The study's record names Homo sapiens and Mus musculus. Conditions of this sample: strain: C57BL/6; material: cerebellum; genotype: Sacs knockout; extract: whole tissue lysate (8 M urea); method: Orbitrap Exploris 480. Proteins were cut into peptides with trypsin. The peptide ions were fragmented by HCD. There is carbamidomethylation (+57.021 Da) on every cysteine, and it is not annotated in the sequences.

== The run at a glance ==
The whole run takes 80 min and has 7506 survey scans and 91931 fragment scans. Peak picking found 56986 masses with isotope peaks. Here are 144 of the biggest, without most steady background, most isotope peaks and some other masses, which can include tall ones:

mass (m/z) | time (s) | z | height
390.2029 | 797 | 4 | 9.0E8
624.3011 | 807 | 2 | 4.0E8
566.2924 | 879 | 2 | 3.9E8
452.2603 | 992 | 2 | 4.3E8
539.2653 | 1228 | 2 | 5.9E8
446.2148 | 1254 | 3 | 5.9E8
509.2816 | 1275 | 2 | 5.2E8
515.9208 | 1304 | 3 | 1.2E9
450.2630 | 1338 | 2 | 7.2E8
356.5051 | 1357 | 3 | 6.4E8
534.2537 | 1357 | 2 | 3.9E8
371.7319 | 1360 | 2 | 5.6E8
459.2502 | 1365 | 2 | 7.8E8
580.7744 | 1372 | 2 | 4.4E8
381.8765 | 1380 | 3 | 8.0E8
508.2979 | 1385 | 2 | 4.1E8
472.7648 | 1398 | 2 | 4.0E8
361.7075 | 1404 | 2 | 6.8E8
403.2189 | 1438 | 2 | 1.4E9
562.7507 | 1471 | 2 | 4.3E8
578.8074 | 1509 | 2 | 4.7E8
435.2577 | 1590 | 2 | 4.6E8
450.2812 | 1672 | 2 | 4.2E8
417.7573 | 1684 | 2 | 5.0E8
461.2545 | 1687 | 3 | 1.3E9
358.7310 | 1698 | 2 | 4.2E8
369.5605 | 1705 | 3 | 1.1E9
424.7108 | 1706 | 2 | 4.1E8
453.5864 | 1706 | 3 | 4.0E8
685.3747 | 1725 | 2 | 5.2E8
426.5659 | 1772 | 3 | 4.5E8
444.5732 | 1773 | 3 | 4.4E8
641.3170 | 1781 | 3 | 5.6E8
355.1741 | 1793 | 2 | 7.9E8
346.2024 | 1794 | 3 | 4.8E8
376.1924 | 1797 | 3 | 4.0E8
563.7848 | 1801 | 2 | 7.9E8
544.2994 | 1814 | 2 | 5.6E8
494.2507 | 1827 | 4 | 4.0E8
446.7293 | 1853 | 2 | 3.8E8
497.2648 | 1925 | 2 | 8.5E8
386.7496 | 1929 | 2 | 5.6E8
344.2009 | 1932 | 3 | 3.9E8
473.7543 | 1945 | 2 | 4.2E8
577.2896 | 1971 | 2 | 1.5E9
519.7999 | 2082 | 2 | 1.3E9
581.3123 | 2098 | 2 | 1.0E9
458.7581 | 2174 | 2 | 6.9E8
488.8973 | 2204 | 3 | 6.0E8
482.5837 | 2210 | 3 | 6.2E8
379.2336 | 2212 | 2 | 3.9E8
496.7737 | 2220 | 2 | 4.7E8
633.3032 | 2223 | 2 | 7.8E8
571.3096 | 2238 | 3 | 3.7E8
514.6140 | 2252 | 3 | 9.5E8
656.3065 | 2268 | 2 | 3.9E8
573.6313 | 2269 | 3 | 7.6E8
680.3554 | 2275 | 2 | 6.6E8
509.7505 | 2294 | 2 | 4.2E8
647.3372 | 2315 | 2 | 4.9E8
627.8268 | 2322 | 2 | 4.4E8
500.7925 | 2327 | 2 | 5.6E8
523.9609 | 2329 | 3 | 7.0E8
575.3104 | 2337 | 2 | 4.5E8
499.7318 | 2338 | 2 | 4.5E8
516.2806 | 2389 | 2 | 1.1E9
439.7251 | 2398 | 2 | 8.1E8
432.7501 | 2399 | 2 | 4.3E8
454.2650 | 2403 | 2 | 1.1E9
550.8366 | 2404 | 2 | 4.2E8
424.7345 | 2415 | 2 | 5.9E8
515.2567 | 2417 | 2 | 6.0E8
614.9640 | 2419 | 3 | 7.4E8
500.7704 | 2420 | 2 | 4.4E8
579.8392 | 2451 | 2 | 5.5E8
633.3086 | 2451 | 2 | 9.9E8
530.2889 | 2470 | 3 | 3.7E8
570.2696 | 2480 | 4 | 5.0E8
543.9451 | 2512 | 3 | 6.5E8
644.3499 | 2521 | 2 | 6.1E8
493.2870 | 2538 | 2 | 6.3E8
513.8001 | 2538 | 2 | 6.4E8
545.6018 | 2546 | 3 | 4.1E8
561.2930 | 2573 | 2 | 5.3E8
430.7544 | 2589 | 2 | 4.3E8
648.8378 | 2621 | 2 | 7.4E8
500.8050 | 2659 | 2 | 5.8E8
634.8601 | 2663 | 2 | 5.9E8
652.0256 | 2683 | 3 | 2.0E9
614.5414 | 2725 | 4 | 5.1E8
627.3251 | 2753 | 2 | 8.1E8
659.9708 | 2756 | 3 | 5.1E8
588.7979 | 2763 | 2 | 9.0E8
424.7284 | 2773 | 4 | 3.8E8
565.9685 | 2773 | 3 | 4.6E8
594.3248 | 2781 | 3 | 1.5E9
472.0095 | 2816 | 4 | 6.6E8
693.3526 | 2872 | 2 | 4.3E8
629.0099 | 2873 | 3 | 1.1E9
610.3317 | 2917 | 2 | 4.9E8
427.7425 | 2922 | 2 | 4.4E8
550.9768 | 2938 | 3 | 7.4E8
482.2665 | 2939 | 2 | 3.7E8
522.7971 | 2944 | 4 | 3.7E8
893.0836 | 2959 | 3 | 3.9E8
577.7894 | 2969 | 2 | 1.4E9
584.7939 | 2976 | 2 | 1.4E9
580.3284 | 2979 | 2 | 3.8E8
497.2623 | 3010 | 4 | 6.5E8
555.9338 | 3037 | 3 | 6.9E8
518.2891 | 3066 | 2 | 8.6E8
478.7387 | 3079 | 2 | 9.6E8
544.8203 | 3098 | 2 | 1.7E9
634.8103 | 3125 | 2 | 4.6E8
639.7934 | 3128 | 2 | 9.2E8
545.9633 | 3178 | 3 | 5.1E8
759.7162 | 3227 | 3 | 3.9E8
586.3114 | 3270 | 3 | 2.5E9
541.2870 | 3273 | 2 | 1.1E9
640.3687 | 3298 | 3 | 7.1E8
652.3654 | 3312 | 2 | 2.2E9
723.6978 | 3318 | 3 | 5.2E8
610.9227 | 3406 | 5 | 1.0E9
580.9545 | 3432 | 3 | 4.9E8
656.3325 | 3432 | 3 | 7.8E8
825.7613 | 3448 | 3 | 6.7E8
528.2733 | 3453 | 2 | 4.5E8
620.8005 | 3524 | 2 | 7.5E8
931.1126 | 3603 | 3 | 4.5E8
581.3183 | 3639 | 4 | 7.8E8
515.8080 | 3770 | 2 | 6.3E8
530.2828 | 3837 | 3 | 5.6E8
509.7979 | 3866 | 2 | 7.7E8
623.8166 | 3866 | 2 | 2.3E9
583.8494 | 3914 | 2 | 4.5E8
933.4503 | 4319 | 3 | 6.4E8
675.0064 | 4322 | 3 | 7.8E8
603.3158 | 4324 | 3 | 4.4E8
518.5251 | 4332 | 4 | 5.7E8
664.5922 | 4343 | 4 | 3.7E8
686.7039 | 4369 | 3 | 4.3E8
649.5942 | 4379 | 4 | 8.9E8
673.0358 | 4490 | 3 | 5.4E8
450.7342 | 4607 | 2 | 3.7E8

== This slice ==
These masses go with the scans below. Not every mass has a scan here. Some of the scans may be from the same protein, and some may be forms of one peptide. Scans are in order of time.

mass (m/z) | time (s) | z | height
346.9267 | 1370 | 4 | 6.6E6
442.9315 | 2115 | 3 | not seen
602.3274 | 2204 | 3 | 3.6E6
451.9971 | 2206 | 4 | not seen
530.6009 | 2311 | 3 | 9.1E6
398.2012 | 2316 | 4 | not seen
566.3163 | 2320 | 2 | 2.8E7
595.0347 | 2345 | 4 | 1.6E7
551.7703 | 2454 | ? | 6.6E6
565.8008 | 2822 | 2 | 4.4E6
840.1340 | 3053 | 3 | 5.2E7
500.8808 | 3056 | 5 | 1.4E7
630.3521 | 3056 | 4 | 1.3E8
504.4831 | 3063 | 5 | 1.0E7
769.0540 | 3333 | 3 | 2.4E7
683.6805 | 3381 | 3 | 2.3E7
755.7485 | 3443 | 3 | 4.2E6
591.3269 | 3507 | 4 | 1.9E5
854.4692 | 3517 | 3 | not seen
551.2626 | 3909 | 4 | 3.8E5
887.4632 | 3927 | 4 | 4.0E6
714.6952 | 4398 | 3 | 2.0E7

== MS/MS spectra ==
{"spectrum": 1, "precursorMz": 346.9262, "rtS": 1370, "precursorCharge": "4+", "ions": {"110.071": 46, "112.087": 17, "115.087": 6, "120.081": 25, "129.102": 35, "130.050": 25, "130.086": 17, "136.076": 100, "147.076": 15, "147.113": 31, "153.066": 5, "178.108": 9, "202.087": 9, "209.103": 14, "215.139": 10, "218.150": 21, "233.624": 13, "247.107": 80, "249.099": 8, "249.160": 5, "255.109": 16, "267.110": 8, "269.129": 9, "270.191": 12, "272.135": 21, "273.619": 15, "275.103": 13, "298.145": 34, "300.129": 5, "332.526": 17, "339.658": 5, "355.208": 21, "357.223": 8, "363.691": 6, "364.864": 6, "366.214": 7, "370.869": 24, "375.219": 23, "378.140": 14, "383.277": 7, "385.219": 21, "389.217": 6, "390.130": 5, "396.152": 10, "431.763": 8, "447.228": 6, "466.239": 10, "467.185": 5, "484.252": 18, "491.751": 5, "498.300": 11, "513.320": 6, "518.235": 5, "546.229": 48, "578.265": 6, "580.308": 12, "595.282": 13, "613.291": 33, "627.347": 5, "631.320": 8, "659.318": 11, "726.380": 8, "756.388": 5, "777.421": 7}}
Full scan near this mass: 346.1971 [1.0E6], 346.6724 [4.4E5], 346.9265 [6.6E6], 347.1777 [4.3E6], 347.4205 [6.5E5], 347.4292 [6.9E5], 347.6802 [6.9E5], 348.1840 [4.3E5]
What each peak is: 110.071 is Imm-H | 112.087 is Imm-R-NH3 | 129.102 is y1-H2O | 130.086 is y1-NH3 | 136.076 is Imm-Y | 147.113 is y1 | 178.108 is y3 2+ | 209.103 is int. HA | 218.150 is y2 | 233.624 is y4-H2O 2+ | 247.107 is a2 | 249.099 is int. EH-H2O | 267.110 is int. EH | 270.191 is int. RL | 272.135 is int. DR | 273.619 is b4 2+ | 275.103 is b2 | 298.145 is y5-H2O 2+ | 332.526 is y8 3+ | 355.208 is y3 | 363.691 is y6 2+ | 370.869 is y9 3+ | 378.140 is int. EEH-H2O | 383.277 is int. RLL | 385.219 is int. DRL | 390.130 is b3 | 396.152 is int. EEH | 466.239 is y4-H2O | 484.252 is y4 | 498.300 is int. DRLL | 518.235 is a4 | 546.229 is b4 | 595.282 is y5-H2O | 613.291 is y5 | 631.320 is a5 | 659.318 is b5 | 726.380 is y6
Sequence: [Glu->pyro-Glu]-EYDRLLEEHAK
Est. probability: 70%

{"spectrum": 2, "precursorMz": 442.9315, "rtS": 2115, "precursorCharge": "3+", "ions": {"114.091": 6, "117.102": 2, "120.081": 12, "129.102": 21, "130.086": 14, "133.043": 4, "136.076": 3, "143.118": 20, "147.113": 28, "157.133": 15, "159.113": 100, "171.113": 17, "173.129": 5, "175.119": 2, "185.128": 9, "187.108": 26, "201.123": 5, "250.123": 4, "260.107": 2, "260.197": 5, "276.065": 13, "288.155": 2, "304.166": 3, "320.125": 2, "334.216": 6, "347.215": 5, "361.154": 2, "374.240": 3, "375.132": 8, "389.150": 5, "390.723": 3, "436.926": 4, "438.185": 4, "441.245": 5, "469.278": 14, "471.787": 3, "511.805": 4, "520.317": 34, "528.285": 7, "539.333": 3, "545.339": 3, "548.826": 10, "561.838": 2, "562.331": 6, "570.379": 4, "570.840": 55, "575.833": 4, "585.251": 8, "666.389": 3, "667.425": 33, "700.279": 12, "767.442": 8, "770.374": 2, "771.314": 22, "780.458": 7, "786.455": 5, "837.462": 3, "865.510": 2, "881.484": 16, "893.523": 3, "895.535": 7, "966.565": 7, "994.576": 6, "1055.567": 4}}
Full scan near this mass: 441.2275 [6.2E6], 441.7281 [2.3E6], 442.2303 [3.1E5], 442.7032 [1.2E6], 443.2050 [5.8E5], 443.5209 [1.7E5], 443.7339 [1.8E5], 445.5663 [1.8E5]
What each peak is: 129.102 is y1-H2O | 130.086 is y1-NH3 | 147.113 is y1 | 157.133 is int. IA-CO | 159.113 is a2 | 173.129 is int. VT-CO | 185.128 is int. IA | 187.108 is b2 | 201.123 is int. VT | 260.197 is y2 | 288.155 is b3 | 347.215 is y9 3+ | 374.240 is y3 | 436.926 is prec-H2O 3+ | 471.787 is y8 2+ | 511.805 is y9-NH3 2+ | 520.317 is y9 2+ | 561.838 is y10-H2O 2+ | 562.331 is y10-NH3 2+ | 570.840 is y10 2+ | 666.389 is int. PVRIAE
Sequence: SVTPVRIAENLK
Est. probability: 90%

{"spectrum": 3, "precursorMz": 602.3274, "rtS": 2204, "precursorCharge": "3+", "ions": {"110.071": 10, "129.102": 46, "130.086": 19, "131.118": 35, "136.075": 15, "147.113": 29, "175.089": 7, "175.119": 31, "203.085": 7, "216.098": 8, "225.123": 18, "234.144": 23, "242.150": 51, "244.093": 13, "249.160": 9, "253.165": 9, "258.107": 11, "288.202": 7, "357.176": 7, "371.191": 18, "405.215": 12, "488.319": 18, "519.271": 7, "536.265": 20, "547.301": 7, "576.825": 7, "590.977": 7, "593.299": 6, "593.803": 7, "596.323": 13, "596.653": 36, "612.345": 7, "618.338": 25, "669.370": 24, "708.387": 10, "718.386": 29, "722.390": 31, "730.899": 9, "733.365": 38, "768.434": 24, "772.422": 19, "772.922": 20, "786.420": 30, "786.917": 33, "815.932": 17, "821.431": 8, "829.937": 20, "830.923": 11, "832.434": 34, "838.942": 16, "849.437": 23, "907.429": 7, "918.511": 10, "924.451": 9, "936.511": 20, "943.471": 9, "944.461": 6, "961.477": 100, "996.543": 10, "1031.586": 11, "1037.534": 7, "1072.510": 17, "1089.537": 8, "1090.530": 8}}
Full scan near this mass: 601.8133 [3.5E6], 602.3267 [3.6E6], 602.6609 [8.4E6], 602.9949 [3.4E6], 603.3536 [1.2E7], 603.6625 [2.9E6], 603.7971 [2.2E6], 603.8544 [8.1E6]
What each peak is: 129.102 is y1-H2O | 130.086 is y1-NH3 | 136.075 is Imm-Y | 147.113 is y1 | 234.144 is y2 | 405.215 is y6 2+ | 519.271 is y8 2+ | 576.825 is b10 2+ | 596.323 is prec-H2O 3+ | 596.653 is prec-NH3 3+ | 612.345 is b5 | 669.370 is b6 | 718.386 is y12 2+ | 722.390 is b12 2+ | 768.434 is b7 | 786.420 is b13 2+ | 786.917 is b13 2+ 13C | 829.937 is b14 2+ | 907.429 is y7-NH3 | 924.451 is y7 | 996.543 is b9 | 1037.534 is y8
Sequence: NRVLEGVIDRYQQSK
Est. probability: 99%
Looks chimeric with: IQEVDAQMLR, charge 2, m/z 601.81; its peaks: 175.119 is y1 | 242.150 is b2 | 288.202 is y2 | 371.191 is b3 | 547.301 is y4 | 618.338 is y5 | 733.365 is y6 | 832.434 is y7 | 961.477 is y8 | 1089.537 is y9

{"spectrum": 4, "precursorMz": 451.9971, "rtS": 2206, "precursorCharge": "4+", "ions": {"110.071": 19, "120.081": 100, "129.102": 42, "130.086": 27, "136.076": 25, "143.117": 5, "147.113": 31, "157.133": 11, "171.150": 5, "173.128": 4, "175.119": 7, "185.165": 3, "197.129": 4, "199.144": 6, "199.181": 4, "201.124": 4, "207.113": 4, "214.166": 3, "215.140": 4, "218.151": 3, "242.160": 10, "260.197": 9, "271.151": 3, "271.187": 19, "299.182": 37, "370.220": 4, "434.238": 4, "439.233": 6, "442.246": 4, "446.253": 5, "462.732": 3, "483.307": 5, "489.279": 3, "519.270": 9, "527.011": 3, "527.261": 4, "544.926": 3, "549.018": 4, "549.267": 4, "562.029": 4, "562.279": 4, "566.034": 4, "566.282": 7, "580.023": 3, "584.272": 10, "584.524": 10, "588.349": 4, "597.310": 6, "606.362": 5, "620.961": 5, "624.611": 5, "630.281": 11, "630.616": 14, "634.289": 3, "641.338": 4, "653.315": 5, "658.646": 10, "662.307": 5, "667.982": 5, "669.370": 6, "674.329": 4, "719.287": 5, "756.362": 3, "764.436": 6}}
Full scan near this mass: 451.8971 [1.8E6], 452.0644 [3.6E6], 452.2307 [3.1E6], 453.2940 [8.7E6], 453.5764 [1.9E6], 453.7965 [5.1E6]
Same neutral mass as scan 3, at another charge and at about the same time. The peaks in common include that scan's b6, y1 and y8 2+.
What each peak is: 129.102 is y1-H2O | 130.086 is y1-NH3 | 136.076 is Imm-Y | 147.113 is y1 | 242.160 is b4 2+ | 271.151 is b2 | 370.220 is b3 | 462.732 is y7 2+ | 483.307 is b4 | 519.270 is y8 2+ | 597.310 is y10 2+ | 653.315 is y5 | 669.370 is b6
Sequence: NRVLEGVIDRYQQSK
Est. probability: 99%

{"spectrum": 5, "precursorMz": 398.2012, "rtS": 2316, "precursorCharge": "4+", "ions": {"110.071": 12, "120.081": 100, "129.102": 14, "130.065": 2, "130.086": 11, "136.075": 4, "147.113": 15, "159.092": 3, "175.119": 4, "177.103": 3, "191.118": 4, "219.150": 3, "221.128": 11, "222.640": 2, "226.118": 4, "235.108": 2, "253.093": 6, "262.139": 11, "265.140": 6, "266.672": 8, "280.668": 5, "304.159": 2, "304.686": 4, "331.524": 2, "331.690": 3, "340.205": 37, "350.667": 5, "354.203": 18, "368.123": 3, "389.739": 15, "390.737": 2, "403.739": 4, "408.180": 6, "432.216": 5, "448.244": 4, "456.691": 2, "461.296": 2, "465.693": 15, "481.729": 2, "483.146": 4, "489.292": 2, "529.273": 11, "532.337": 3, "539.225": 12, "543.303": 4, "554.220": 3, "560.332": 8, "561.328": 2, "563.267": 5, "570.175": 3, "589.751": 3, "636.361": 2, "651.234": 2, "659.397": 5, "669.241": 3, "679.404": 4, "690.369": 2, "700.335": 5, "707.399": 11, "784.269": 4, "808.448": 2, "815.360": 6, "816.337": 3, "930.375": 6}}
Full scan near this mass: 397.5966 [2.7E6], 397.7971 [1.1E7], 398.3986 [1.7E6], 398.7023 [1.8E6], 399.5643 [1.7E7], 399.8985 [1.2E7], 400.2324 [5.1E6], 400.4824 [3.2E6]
What each peak is: 110.071 is Imm-H | 120.081 is Imm-F | 136.075 is Imm-Y | 159.092 is Imm-W | 175.119 is y1 | 265.140 is y4 2+ | 304.159 is y2 | 432.216 is y3 | 481.729 is b7 2+ | 529.273 is y4
Sequence: KHEYWFAVPQER
Est. probability: 90%

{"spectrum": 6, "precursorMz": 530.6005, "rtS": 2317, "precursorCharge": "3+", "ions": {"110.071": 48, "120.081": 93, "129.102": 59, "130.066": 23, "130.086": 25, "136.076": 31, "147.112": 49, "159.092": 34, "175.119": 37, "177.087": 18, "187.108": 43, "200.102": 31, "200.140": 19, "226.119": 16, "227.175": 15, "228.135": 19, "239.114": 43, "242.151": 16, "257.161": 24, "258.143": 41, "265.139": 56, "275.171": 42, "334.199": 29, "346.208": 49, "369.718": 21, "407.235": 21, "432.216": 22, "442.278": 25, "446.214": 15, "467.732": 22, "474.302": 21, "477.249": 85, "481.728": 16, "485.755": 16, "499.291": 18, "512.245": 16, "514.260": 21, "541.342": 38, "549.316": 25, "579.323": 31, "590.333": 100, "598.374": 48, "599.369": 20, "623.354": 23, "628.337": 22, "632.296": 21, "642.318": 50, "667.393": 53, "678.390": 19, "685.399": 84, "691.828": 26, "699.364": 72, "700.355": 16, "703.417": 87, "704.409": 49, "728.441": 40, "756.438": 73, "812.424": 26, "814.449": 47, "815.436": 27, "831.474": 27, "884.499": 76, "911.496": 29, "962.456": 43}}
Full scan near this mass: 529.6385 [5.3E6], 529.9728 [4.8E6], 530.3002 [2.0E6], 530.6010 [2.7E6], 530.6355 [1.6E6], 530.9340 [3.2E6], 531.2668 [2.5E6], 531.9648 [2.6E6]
The same neutral mass as scan 5, in a different charge state and at about the same time. Shared peaks include scan 5's b7 2+, y1, y3 and y4 2+.
What each peak is: 110.071 is Imm-H | 120.081 is Imm-F | 136.076 is Imm-Y | 159.092 is Imm-W | 175.119 is y1 | 265.139 is y4 2+ | 432.216 is y3 | 446.214 is b6 2+ | 481.728 is b7 2+ | 512.245 is y4-NH3 | 628.337 is y5 | 962.456 is b7
Sequence: KHEYWFAVPQER
Est. probability: 90%
Looks chimeric with: IRTAVGSAQLLMAQK, charge 3, m/z 529.64; its peaks: 147.112 is y1 | 275.171 is y2 | 346.208 is y3 | 442.278 is b4 | 477.249 is y4 | 541.342 is b5 | 590.333 is y5 | 685.399 is b7 | 703.417 is y6 | 756.438 is b8 | 831.474 is y7

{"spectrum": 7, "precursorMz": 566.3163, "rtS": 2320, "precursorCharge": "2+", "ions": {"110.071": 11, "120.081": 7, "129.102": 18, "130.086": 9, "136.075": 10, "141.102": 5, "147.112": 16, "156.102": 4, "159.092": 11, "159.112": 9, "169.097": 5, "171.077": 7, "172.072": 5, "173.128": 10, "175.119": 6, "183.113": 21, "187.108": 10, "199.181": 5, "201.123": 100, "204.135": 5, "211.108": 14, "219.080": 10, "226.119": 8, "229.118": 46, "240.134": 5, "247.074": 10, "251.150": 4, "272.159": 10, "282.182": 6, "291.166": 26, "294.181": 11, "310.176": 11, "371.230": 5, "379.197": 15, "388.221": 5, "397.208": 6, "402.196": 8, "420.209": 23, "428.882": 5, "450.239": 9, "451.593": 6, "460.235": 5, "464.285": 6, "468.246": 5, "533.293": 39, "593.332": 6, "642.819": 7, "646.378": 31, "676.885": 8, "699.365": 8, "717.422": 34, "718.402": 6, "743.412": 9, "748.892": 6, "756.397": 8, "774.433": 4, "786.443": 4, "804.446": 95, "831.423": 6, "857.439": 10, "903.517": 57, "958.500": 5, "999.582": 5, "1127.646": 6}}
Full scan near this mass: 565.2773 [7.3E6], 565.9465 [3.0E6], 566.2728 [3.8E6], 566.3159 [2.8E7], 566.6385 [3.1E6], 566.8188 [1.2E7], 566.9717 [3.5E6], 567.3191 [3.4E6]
What each peak is: 129.102 is y1-H2O | 130.086 is y1-NH3 | 147.112 is y1 | 187.108 is y2-NH3 | 201.123 is a2 | 204.135 is y2 | 211.108 is b2-H2O | 229.118 is b2 | 272.159 is int. SAI | 291.166 is y3 | 310.176 is b3-H2O | 371.230 is int. VSAI | 397.208 is b4-H2O | 402.196 is y4-H2O | 420.209 is y4 | 468.246 is b5-H2O | 533.293 is y5 | 646.378 is y6 | 717.422 is y7 | 786.443 is y8-H2O | 804.446 is y8 | 903.517 is y9
Sequence: EVVSAIIESGK
Est. probability: 99%
Looks chimeric with: NGTTYEGIFK, charge 2, m/z 565.28; its peaks: 172.072 is b2 | 294.181 is y2 | 464.285 is y4 | 593.332 is y5 | 756.397 is y6 | 857.439 is y7

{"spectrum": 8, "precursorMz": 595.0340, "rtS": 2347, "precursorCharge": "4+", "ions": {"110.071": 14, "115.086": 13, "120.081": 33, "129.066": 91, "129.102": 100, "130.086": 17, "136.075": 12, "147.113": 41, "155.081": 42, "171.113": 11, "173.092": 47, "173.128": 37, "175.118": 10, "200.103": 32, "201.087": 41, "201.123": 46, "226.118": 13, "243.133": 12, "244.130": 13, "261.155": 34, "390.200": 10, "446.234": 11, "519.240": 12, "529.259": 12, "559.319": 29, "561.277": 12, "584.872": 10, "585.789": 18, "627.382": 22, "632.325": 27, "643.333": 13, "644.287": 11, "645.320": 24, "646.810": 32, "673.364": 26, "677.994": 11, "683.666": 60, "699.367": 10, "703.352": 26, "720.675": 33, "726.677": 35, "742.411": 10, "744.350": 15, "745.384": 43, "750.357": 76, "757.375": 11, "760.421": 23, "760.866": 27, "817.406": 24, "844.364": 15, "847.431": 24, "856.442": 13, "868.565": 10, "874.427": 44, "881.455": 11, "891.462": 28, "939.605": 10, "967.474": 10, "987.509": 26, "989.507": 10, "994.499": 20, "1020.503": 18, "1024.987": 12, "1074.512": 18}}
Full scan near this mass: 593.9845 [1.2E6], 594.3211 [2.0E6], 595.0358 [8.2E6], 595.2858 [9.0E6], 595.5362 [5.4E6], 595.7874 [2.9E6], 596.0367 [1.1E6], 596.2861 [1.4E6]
What each peak is: 129.066 is b2 | 129.102 is y1-H2O | 130.086 is y1-NH3 | 147.113 is y1 | 171.113 is int. IG | 173.092 is int. AE-CO | 200.103 is b3 | 201.087 is int. AE | 243.133 is int. LE | 244.130 is y2-NH3 | 261.155 is y2 | 390.200 is y3 | 446.234 is y7 2+ | 519.240 is y4 | 561.277 is y9 2+ | 632.325 is y5 | 645.320 is y17 3+ | 646.810 is y11 2+ | 683.666 is y18 3+ | 703.352 is y12 2+ | 726.677 is y19 3+ | 742.411 is y6-H2O | 750.357 is y20 3+ | 760.421 is y6 | 760.866 is y13 2+ | 817.406 is y14 2+ | 874.427 is y7-NH3 | 881.455 is y15 2+ | 891.462 is y7 | 967.474 is y17 2+ | 1020.503 is y8 | 1024.987 is y18 2+
Sequence: GAAEDGDKLDIGNTEMKLEENK
Est. probability: 99%

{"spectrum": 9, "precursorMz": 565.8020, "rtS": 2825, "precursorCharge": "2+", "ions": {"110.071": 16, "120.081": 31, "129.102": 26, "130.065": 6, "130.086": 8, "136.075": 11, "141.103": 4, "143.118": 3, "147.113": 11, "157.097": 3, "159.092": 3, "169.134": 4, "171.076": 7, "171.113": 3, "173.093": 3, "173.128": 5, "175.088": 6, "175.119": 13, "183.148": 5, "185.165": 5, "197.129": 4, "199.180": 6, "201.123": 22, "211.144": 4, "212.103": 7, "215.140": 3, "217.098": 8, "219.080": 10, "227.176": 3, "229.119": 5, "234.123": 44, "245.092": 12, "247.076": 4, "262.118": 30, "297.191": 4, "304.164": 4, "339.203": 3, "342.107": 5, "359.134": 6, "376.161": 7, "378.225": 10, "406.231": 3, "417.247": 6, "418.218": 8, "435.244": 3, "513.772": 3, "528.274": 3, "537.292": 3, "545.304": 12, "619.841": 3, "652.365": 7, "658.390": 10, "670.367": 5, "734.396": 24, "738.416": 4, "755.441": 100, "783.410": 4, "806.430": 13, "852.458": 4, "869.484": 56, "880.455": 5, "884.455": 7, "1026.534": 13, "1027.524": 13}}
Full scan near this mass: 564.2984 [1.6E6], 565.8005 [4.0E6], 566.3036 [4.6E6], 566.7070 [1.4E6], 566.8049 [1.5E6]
What each peak is: 120.081 is Imm-F | 175.119 is y1 | 183.148 is int. PL-CO | 211.144 is int. PL | 212.103 is int. NP | 234.123 is a2 | 245.092 is b2-NH3 | 262.118 is b2 | 304.164 is y2 | 339.203 is int. PLQ | 359.134 is b3-NH3 | 376.161 is b3 | 378.225 is y6 2+ | 417.247 is y3 | 435.244 is y7 2+ | 528.274 is y4-NH3 | 545.304 is y4 | 658.390 is y5 | 738.416 is y6-NH3 | 755.441 is y6 | 852.458 is y7-NH3 | 869.484 is y7
Sequence: NFNPLQIER
Est. probability: 99%

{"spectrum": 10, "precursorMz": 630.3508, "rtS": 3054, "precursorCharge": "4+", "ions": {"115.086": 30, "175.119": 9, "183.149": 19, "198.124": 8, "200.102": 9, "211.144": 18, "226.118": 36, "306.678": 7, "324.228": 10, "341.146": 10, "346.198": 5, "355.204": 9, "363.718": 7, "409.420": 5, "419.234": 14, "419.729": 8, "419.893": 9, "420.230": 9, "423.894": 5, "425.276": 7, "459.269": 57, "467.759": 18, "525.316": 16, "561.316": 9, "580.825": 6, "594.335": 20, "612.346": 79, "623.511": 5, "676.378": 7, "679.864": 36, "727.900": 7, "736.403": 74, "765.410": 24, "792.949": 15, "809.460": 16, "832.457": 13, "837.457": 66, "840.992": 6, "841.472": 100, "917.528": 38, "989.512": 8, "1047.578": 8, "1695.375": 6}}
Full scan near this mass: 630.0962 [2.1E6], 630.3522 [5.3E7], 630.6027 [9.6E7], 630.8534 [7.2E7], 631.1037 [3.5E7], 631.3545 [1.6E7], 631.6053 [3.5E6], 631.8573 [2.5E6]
What each peak is: 175.119 is y1 | 183.149 is int. PL-CO | 198.124 is int. PQ-CO | 211.144 is int. PL | 226.118 is int. PQ | 306.678 is b6 2+ | 324.228 is int. PLL | 341.146 is int. PQD | 346.198 is b7-H2O 2+ | 355.204 is b7 2+ | 419.234 is b8 2+ | 419.893 is y11 3+ | 420.230 is y11 3+ 13C | 425.276 is int. PLLT | 459.269 is y8 2+ | 467.759 is b9 2+ | 525.316 is b5 | 561.316 is y15 3+ | 594.335 is b6-H2O | 612.346 is b6 | 679.864 is y12 2+ | 727.900 is y13-NH3 2+ | 736.403 is y13 2+ | 792.949 is y14 2+ | 809.460 is a8 | 832.457 is y15-H2O 2+ | 837.457 is b8 | 841.472 is y15 2+ | 917.528 is y8 | 1047.578 is b10
Sequence: RPGTLSPQPLLTPQDPAALSFRR
Est. probability: 90%

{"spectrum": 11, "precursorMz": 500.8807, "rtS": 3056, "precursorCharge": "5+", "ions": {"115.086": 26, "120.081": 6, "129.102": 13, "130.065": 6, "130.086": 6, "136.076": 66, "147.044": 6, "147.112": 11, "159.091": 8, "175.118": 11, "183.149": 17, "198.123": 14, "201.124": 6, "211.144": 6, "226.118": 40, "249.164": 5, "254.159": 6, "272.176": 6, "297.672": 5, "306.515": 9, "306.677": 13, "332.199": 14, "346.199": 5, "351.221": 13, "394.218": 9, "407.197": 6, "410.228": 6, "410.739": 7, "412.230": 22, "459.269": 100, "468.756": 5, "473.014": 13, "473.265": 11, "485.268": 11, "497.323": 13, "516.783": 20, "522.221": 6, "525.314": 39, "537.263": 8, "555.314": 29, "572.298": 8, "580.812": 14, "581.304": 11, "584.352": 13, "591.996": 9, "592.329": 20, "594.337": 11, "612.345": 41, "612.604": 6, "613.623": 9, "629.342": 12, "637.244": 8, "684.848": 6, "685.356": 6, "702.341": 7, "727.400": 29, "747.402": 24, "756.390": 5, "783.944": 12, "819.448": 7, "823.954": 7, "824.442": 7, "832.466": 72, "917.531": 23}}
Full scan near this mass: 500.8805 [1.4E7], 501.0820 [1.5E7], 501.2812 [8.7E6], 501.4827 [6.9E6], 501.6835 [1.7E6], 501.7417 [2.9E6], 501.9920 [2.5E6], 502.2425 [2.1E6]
What each peak is: none
Sequence: unassigned

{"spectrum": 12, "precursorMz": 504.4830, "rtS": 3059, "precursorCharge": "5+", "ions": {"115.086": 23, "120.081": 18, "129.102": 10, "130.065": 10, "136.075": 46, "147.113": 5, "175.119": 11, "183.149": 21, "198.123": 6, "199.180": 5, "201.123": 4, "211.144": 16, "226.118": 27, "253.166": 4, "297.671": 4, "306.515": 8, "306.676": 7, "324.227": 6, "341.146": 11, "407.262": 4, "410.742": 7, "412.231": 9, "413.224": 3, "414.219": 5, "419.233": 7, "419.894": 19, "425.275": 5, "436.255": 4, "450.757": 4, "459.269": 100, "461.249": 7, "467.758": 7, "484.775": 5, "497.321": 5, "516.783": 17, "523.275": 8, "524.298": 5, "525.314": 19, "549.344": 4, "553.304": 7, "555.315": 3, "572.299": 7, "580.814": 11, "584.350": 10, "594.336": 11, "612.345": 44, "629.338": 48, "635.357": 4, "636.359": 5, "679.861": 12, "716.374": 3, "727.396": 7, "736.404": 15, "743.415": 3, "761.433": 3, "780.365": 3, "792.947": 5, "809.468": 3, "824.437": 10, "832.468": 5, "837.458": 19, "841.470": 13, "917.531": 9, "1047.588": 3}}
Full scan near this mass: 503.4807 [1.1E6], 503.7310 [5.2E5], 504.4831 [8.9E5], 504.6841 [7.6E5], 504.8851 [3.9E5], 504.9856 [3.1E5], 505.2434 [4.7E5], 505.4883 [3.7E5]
The same neutral mass as scan 10, in a different charge state and at about the same time. Recurring here: that scan's y1, y8, y8 2+, y11 3+, y12 2+, y13 2+, y14 2+ and y15 2+.
What each peak is: 120.081 is Imm-F | 175.119 is y1 | 183.149 is int. PL-CO | 198.123 is int. PQ-CO | 201.123 is int. LS | 211.144 is int. PL | 226.118 is int. PQ | 297.671 is b6-H2O 2+ | 306.515 is y8 3+ | 306.676 is b6 2+ | 324.227 is int. PLL | 341.146 is int. PQD | 410.742 is y7 2+ | 412.231 is b4 | 419.233 is b8 2+ | 419.894 is y11 3+ | 425.275 is int. PLLT | 436.255 is int. PQPL | 450.757 is y8-NH3 2+ | 459.269 is y8 2+ | 467.758 is b9 2+ | 497.321 is a5 | 516.783 is y9 2+ | 524.298 is b10 2+ | 525.314 is b5 | 572.299 is y10-NH3 2+ | 580.814 is y10 2+ | 584.350 is a6 | 594.336 is b6-H2O | 612.345 is b6 | 629.338 is y11 2+ | 636.359 is y17 3+ | 679.861 is y12 2+ | 727.396 is y13-H2O 2+ | 736.404 is y13 2+ | 792.947 is y14 2+ | 832.468 is y15-H2O 2+ | 837.458 is b8 | 841.470 is y15 2+ | 917.531 is y8 | 1047.588 is b10
Sequence: RPGTLSPQPLLTPQDPAALSFRR
Est. probability: 99%

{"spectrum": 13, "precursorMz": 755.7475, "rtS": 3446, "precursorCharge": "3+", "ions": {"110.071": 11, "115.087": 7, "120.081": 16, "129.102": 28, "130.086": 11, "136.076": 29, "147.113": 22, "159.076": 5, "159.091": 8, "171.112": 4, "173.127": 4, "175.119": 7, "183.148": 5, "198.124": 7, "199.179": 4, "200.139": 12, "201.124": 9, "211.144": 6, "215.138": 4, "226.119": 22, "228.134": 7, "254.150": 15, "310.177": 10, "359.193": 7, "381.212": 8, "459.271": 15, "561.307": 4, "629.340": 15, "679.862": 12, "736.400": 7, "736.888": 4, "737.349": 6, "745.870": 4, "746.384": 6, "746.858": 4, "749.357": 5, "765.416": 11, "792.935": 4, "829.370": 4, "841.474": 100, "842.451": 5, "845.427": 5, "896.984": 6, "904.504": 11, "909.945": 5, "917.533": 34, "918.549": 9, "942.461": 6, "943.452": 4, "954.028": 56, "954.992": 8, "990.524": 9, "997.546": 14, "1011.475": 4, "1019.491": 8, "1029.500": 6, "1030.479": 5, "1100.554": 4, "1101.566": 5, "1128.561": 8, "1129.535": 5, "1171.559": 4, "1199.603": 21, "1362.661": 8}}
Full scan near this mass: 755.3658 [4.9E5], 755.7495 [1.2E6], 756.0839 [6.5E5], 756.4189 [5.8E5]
Compared with scan 10, the neutral mass is about 253.15 Da lighter. Shared peaks include scan 10's y1, y8, y8 2+, y12 2+, y13 2+ and y15 2+. Moved by the same mass: scan 10's b6 to 359.193 (b4 here).
What each peak is: 120.081 is Imm-F | 159.076 is b2 | 173.127 is int. LS-CO | 175.119 is y1 | 183.148 is int. PL-CO | 198.124 is int. PQ-CO | 201.124 is int. LS | 211.144 is int. PL | 215.138 is int. TL | 226.119 is int. PQ | 254.150 is b3-H2O | 359.193 is b4 | 459.271 is y8 2+ | 629.340 is y11 2+ | 679.862 is y12 2+ | 736.400 is y13 2+ | 841.474 is y15 2+ | 896.984 is y16-NH3 2+ | 917.533 is y8 | 954.028 is y17 2+ | 997.546 is y18 2+
Sequence: GTLSPQPLLTPQDPAALSFRR
Est. probability: 99%

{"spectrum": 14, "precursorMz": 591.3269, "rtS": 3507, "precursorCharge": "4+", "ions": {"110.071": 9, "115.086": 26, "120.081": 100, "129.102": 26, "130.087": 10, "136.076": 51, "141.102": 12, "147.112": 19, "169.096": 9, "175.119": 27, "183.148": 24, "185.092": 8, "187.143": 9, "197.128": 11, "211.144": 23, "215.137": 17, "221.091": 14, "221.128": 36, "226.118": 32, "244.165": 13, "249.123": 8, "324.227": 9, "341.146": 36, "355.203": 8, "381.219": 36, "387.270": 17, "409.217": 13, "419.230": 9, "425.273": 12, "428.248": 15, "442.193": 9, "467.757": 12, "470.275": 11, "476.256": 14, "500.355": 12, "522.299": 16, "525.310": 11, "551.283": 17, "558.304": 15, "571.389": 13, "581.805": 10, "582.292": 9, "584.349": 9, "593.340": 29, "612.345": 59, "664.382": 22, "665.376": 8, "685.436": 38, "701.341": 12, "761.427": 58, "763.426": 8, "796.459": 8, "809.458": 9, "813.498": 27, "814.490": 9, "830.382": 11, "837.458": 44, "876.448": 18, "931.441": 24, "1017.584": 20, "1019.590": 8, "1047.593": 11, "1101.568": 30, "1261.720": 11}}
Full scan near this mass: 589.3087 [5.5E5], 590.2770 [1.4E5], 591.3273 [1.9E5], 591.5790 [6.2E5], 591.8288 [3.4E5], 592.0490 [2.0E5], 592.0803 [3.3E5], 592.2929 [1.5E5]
Relative to scan 10, this peptide measures about 156.10 Da lighter. Shared peaks include that scan's b5, b6, b7 2+, b8, b8 2+, b9 2+, b10 and y1. Moved by the same mass, divided by the ion's charge: that scan's y8 to 761.427 (y7 here), y8 2+ to 381.219 (y7 2+ here), y15 2+ to 763.426 (y14 2+ here).
What each peak is: 120.081 is Imm-F | 141.102 is int. PA-CO | 169.096 is int. PA | 175.119 is y1 | 183.148 is int. PL-CO | 185.092 is int. SP | 187.143 is int. TL-CO | 197.128 is int. TL-H2O | 211.144 is int. PL | 215.137 is int. TL | 226.118 is int. PQ | 324.227 is int. PLL | 341.146 is int. PQD | 355.203 is b7 2+ | 381.219 is y7 2+ | 409.217 is y3 | 419.230 is b8 2+ | 425.273 is int. PLLT | 442.193 is int. TPQD | 467.757 is b9 2+ | 522.299 is y4 | 525.310 is b5 | 551.283 is y10 2+ | 584.349 is a6 | 593.340 is y5 | 612.345 is b6 | 664.382 is y6 | 761.427 is y7 | 763.426 is y14 2+ | 809.458 is a8 | 837.458 is b8 | 876.448 is y8 | 1047.593 is b10 | 1101.568 is y10 | 1261.720 is b12
Sequence: RPGTLSPQPLLTPQDPAALSFR
Est. probability: 99%

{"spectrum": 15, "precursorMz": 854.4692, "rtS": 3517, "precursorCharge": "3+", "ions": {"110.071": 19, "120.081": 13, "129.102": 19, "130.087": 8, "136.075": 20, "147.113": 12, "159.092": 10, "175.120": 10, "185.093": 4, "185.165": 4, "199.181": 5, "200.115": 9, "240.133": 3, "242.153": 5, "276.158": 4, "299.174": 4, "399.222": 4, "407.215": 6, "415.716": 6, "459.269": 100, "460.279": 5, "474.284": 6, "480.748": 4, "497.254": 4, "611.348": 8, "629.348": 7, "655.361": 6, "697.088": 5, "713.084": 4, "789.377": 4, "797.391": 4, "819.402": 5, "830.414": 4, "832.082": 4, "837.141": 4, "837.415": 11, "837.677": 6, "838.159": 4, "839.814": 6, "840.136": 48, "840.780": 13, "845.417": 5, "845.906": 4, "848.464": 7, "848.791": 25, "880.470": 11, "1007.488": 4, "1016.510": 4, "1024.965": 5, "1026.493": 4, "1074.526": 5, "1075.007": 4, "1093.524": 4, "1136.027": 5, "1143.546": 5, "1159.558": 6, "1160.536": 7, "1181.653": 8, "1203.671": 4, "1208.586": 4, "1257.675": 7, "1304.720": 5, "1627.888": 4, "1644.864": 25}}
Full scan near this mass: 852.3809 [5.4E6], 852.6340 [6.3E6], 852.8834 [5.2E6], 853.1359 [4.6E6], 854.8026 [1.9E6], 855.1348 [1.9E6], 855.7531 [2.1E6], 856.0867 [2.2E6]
What each peak is: 120.081 is Imm-F | 175.120 is y1 | 185.093 is int. SP | 200.115 is b1 | 240.133 is int. PAA | 459.269 is y8 2+ | 460.279 is y3-H2O | 480.748 is b9-NH3 2+ | 629.348 is y11 2+ | 655.361 is b6 | 848.464 is prec-H2O 3+ | 848.791 is prec-NH3 3+ | 880.470 is b8 | 1181.653 is y22 2+ | 1203.671 is b11 | 1257.675 is y11 | 1304.720 is b12 | 1644.864 is b15
Sequence: [Carbamyl]-RPGTLSPQPLLTPQDPAALSFRR
Est. probability: 35%

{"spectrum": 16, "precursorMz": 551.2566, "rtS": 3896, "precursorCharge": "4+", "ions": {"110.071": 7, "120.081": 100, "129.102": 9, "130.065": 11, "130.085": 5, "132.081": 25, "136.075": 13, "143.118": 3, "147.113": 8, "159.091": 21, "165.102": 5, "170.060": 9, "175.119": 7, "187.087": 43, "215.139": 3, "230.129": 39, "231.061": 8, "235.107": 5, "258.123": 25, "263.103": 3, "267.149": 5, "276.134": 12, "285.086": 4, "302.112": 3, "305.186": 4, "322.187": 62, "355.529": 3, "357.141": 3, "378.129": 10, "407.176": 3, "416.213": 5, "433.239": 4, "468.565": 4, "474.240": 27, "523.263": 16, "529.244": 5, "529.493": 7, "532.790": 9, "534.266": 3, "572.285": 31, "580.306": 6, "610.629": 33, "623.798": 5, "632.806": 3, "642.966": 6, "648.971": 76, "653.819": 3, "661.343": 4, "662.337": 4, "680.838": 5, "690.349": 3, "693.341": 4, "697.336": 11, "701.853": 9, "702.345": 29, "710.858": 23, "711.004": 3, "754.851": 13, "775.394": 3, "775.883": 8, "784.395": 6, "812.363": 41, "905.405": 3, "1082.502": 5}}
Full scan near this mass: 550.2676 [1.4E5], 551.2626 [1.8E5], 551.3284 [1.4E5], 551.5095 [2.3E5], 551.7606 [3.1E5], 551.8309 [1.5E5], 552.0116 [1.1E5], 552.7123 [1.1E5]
What each peak is: 120.081 is Imm-F | 159.091 is Imm-W | 175.119 is y1 | 230.129 is a2 | 231.061 is int. DD | 235.107 is int. DF-CO | 258.123 is b2 | 263.103 is int. DF | 302.112 is int. WD | 322.187 is y2 | 355.529 is y8 3+ | 357.141 is int. PGSD | 378.129 is int. DDF | 474.240 is y12 3+ | 523.263 is y13 3+ | 532.790 is y8 2+ | 534.266 is y4 | 572.285 is y14 3+ | 610.629 is y15 3+ | 648.971 is y16 3+ | 653.819 is y11-NH3 2+ | 662.337 is y11 2+ | 701.853 is y12-H2O 2+ | 702.345 is y12-NH3 2+ | 710.858 is y12 2+ | 711.004 is y17 3+ | 775.883 is y13-NH3 2+ | 784.395 is y13 2+
Sequence: AWDDFFPGSDRFARPDFR
Est. probability: 99%

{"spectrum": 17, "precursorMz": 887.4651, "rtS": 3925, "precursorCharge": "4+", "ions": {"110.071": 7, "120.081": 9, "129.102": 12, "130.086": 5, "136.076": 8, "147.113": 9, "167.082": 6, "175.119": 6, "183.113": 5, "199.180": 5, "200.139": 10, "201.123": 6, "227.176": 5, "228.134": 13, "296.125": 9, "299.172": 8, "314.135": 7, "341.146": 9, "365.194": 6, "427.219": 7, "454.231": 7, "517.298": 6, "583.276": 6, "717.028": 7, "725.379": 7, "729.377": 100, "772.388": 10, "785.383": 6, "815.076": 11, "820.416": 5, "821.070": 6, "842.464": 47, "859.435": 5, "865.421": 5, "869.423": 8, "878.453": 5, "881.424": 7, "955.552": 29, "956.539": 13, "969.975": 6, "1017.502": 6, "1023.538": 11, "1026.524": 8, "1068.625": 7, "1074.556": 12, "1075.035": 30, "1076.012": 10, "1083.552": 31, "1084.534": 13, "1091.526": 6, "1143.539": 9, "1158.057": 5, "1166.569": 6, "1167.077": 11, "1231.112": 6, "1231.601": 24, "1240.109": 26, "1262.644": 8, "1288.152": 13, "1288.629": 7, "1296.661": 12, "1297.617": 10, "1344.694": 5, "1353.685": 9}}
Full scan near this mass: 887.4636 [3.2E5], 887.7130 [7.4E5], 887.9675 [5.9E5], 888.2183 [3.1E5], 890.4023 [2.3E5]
What each peak is: 120.081 is Imm-F | 129.102 is y1-H2O | 130.086 is y1-NH3 | 147.113 is y1 | 183.113 is int. LS-H2O | 199.180 is int. LL-CO | 200.139 is a2 | 201.123 is int. LS | 227.176 is int. LL | 228.134 is b2 | 296.125 is int. PES-H2O | 299.172 is b3 | 314.135 is int. PES | 341.146 is int. PDQ | 365.194 is y6 2+ | 427.219 is int. PSEL | 454.231 is int. LPDQ | 517.298 is y4 | 583.276 is int. PDQIE | 729.377 is y6 | 820.416 is b15 2+ | 842.464 is y7 | 955.552 is y8 | 1017.502 is b19-NH3 2+ | 1023.538 is b10 | 1068.625 is y9 | 1074.556 is b20-H2O 2+ | 1075.035 is b20-NH3 2+ | 1083.552 is b20 2+ | 1166.569 is b22-H2O 2+ | 1167.077 is b22-NH3 2+ | 1231.112 is b23-H2O 2+ | 1231.601 is b23-NH3 2+ | 1240.109 is b23 2+ | 1262.644 is y22 2+ | 1288.152 is b24-NH3 2+ | 1296.661 is b24 2+ | 1344.694 is b25-NH3 2+
Sequence: QVAPAKADLEPESFRPNLSDPSELLLPDQIEK
Est. probability: 90%

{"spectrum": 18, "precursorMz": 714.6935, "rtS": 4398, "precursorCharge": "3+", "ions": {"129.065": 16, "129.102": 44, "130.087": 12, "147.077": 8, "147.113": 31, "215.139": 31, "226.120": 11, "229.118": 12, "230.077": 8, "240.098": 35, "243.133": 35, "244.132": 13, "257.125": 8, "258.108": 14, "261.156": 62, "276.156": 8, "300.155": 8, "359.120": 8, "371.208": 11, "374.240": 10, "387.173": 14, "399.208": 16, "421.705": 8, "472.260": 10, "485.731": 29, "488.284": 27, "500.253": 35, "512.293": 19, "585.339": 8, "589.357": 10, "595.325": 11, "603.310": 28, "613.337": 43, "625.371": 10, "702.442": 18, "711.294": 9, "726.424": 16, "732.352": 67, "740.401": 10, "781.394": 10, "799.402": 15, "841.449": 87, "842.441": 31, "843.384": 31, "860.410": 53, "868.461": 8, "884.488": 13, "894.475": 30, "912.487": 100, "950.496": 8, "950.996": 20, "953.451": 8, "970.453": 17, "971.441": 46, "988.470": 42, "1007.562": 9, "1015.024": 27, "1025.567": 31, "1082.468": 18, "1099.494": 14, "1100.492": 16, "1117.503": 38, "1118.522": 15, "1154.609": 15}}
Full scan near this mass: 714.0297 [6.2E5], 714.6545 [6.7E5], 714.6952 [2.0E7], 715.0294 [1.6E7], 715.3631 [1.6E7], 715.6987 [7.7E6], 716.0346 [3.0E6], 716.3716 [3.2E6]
What each peak is: 129.102 is y1-H2O | 130.087 is y1-NH3 | 147.113 is y1 | 215.139 is int. LE-CO | 229.118 is int. LD | 230.077 is int. DN | 240.098 is int. EQ-H2O | 243.133 is int. LE | 244.132 is y2-NH3 | 257.125 is int. QQ | 258.108 is int. EQ | 261.156 is y2 | 300.155 is int. LDA | 359.120 is int. EDN | 374.240 is y3 | 387.173 is b4 | 399.208 is int. PMGI | 421.705 is y7-H2O 2+ | 472.260 is a5 | 485.731 is y8-H2O 2+ | 488.284 is y4 | 500.253 is b5 | 512.293 is int. PMGII | 585.339 is a6 | 595.325 is b6-H2O | 603.310 is y5 | 613.337 is b6 | 625.371 is int. PMGIIL | 726.424 is b7 | 732.352 is y6 | 841.449 is b8 | 843.384 is y7-NH3 | 860.410 is y7 | 884.488 is a9 | 894.475 is b9-H2O | 912.487 is b9 | 970.453 is y8-H2O | 971.441 is y8-NH3 | 988.470 is y8 | 1007.562 is b10-H2O | 1025.567 is b10 | 1099.494 is y9-H2O | 1100.492 is y9-NH3 | 1117.503 is y9 | 1154.609 is b11
Sequence: TPMGIILDALEQQEDNINK
Est. probability: 98%

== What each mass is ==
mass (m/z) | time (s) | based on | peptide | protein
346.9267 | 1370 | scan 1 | [Glu->pyro-Glu]-EYDRLLEEHAK (uncertain) | Bcap31, if the peptide is right
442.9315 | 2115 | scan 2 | SVTPVRIAENLK | Akr1b1
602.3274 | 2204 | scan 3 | NRVLEGVIDRYQQSK | Trim9
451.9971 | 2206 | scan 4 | NRVLEGVIDRYQQSK | Trim9
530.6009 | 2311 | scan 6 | KHEYWFAVPQER | Oxr1
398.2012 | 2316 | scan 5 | KHEYWFAVPQER | Oxr1
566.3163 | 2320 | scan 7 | EVVSAIIESGK | Lancl2
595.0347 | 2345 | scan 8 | GAAEDGDKLDIGNTEMKLEENK | Bcap31
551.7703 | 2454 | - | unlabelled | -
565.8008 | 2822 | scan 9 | NFNPLQIER | Akr1b1
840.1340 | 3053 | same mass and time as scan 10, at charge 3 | RPGTLSPQPLLTPQDPAALSFRR | Pcp2
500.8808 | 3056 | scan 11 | unlabelled | -
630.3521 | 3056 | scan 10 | RPGTLSPQPLLTPQDPAALSFRR | Pcp2
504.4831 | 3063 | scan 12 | RPGTLSPQPLLTPQDPAALSFRR | Pcp2
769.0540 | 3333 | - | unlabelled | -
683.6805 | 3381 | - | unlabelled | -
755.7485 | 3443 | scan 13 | GTLSPQPLLTPQDPAALSFRR | Pcp2
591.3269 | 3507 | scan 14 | RPGTLSPQPLLTPQDPAALSFR | Pcp2
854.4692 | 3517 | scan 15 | [Carbamyl]-RPGTLSPQPLLTPQDPAALSFRR (only a guess) | Pcp2, if the peptide is right
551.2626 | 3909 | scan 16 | AWDDFFPGSDRFARPDFR | Arl6ip5
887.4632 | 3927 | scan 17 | QVAPAKADLEPESFRPNLSDPSELLLPDQIEK | Oxr1
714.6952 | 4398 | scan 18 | TPMGIILDALEQQEDNINK | Arl6ip5

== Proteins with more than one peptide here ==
- Scans 2 and 9: 2 peptides of Aldo-keto reductase family 1 member B1 (Akr1b1, P45376). These scans cover residues 161-169 and 264-275 of its 316 residues.
- Scans 5, 6 and 17: 2 peptides of Oxidation resistance protein 1 (Oxr1, Q4KMM3). These scans cover residues 580-591 and 683-714 of its 866 residues.
- Scans 10, 12, 13 and 14: 3 peptides of Purkinje cell protein 2 (Pcp2, P12660). These scans cover residues 87-109 of its 120 residues. Scan 15 may belong here too.
- Scans 16 and 18: 2 peptides of PRA1 family protein 3 (Arl6ip5, Q8R5J9). These scans cover residues 10-27 and 160-178 of its 188 residues.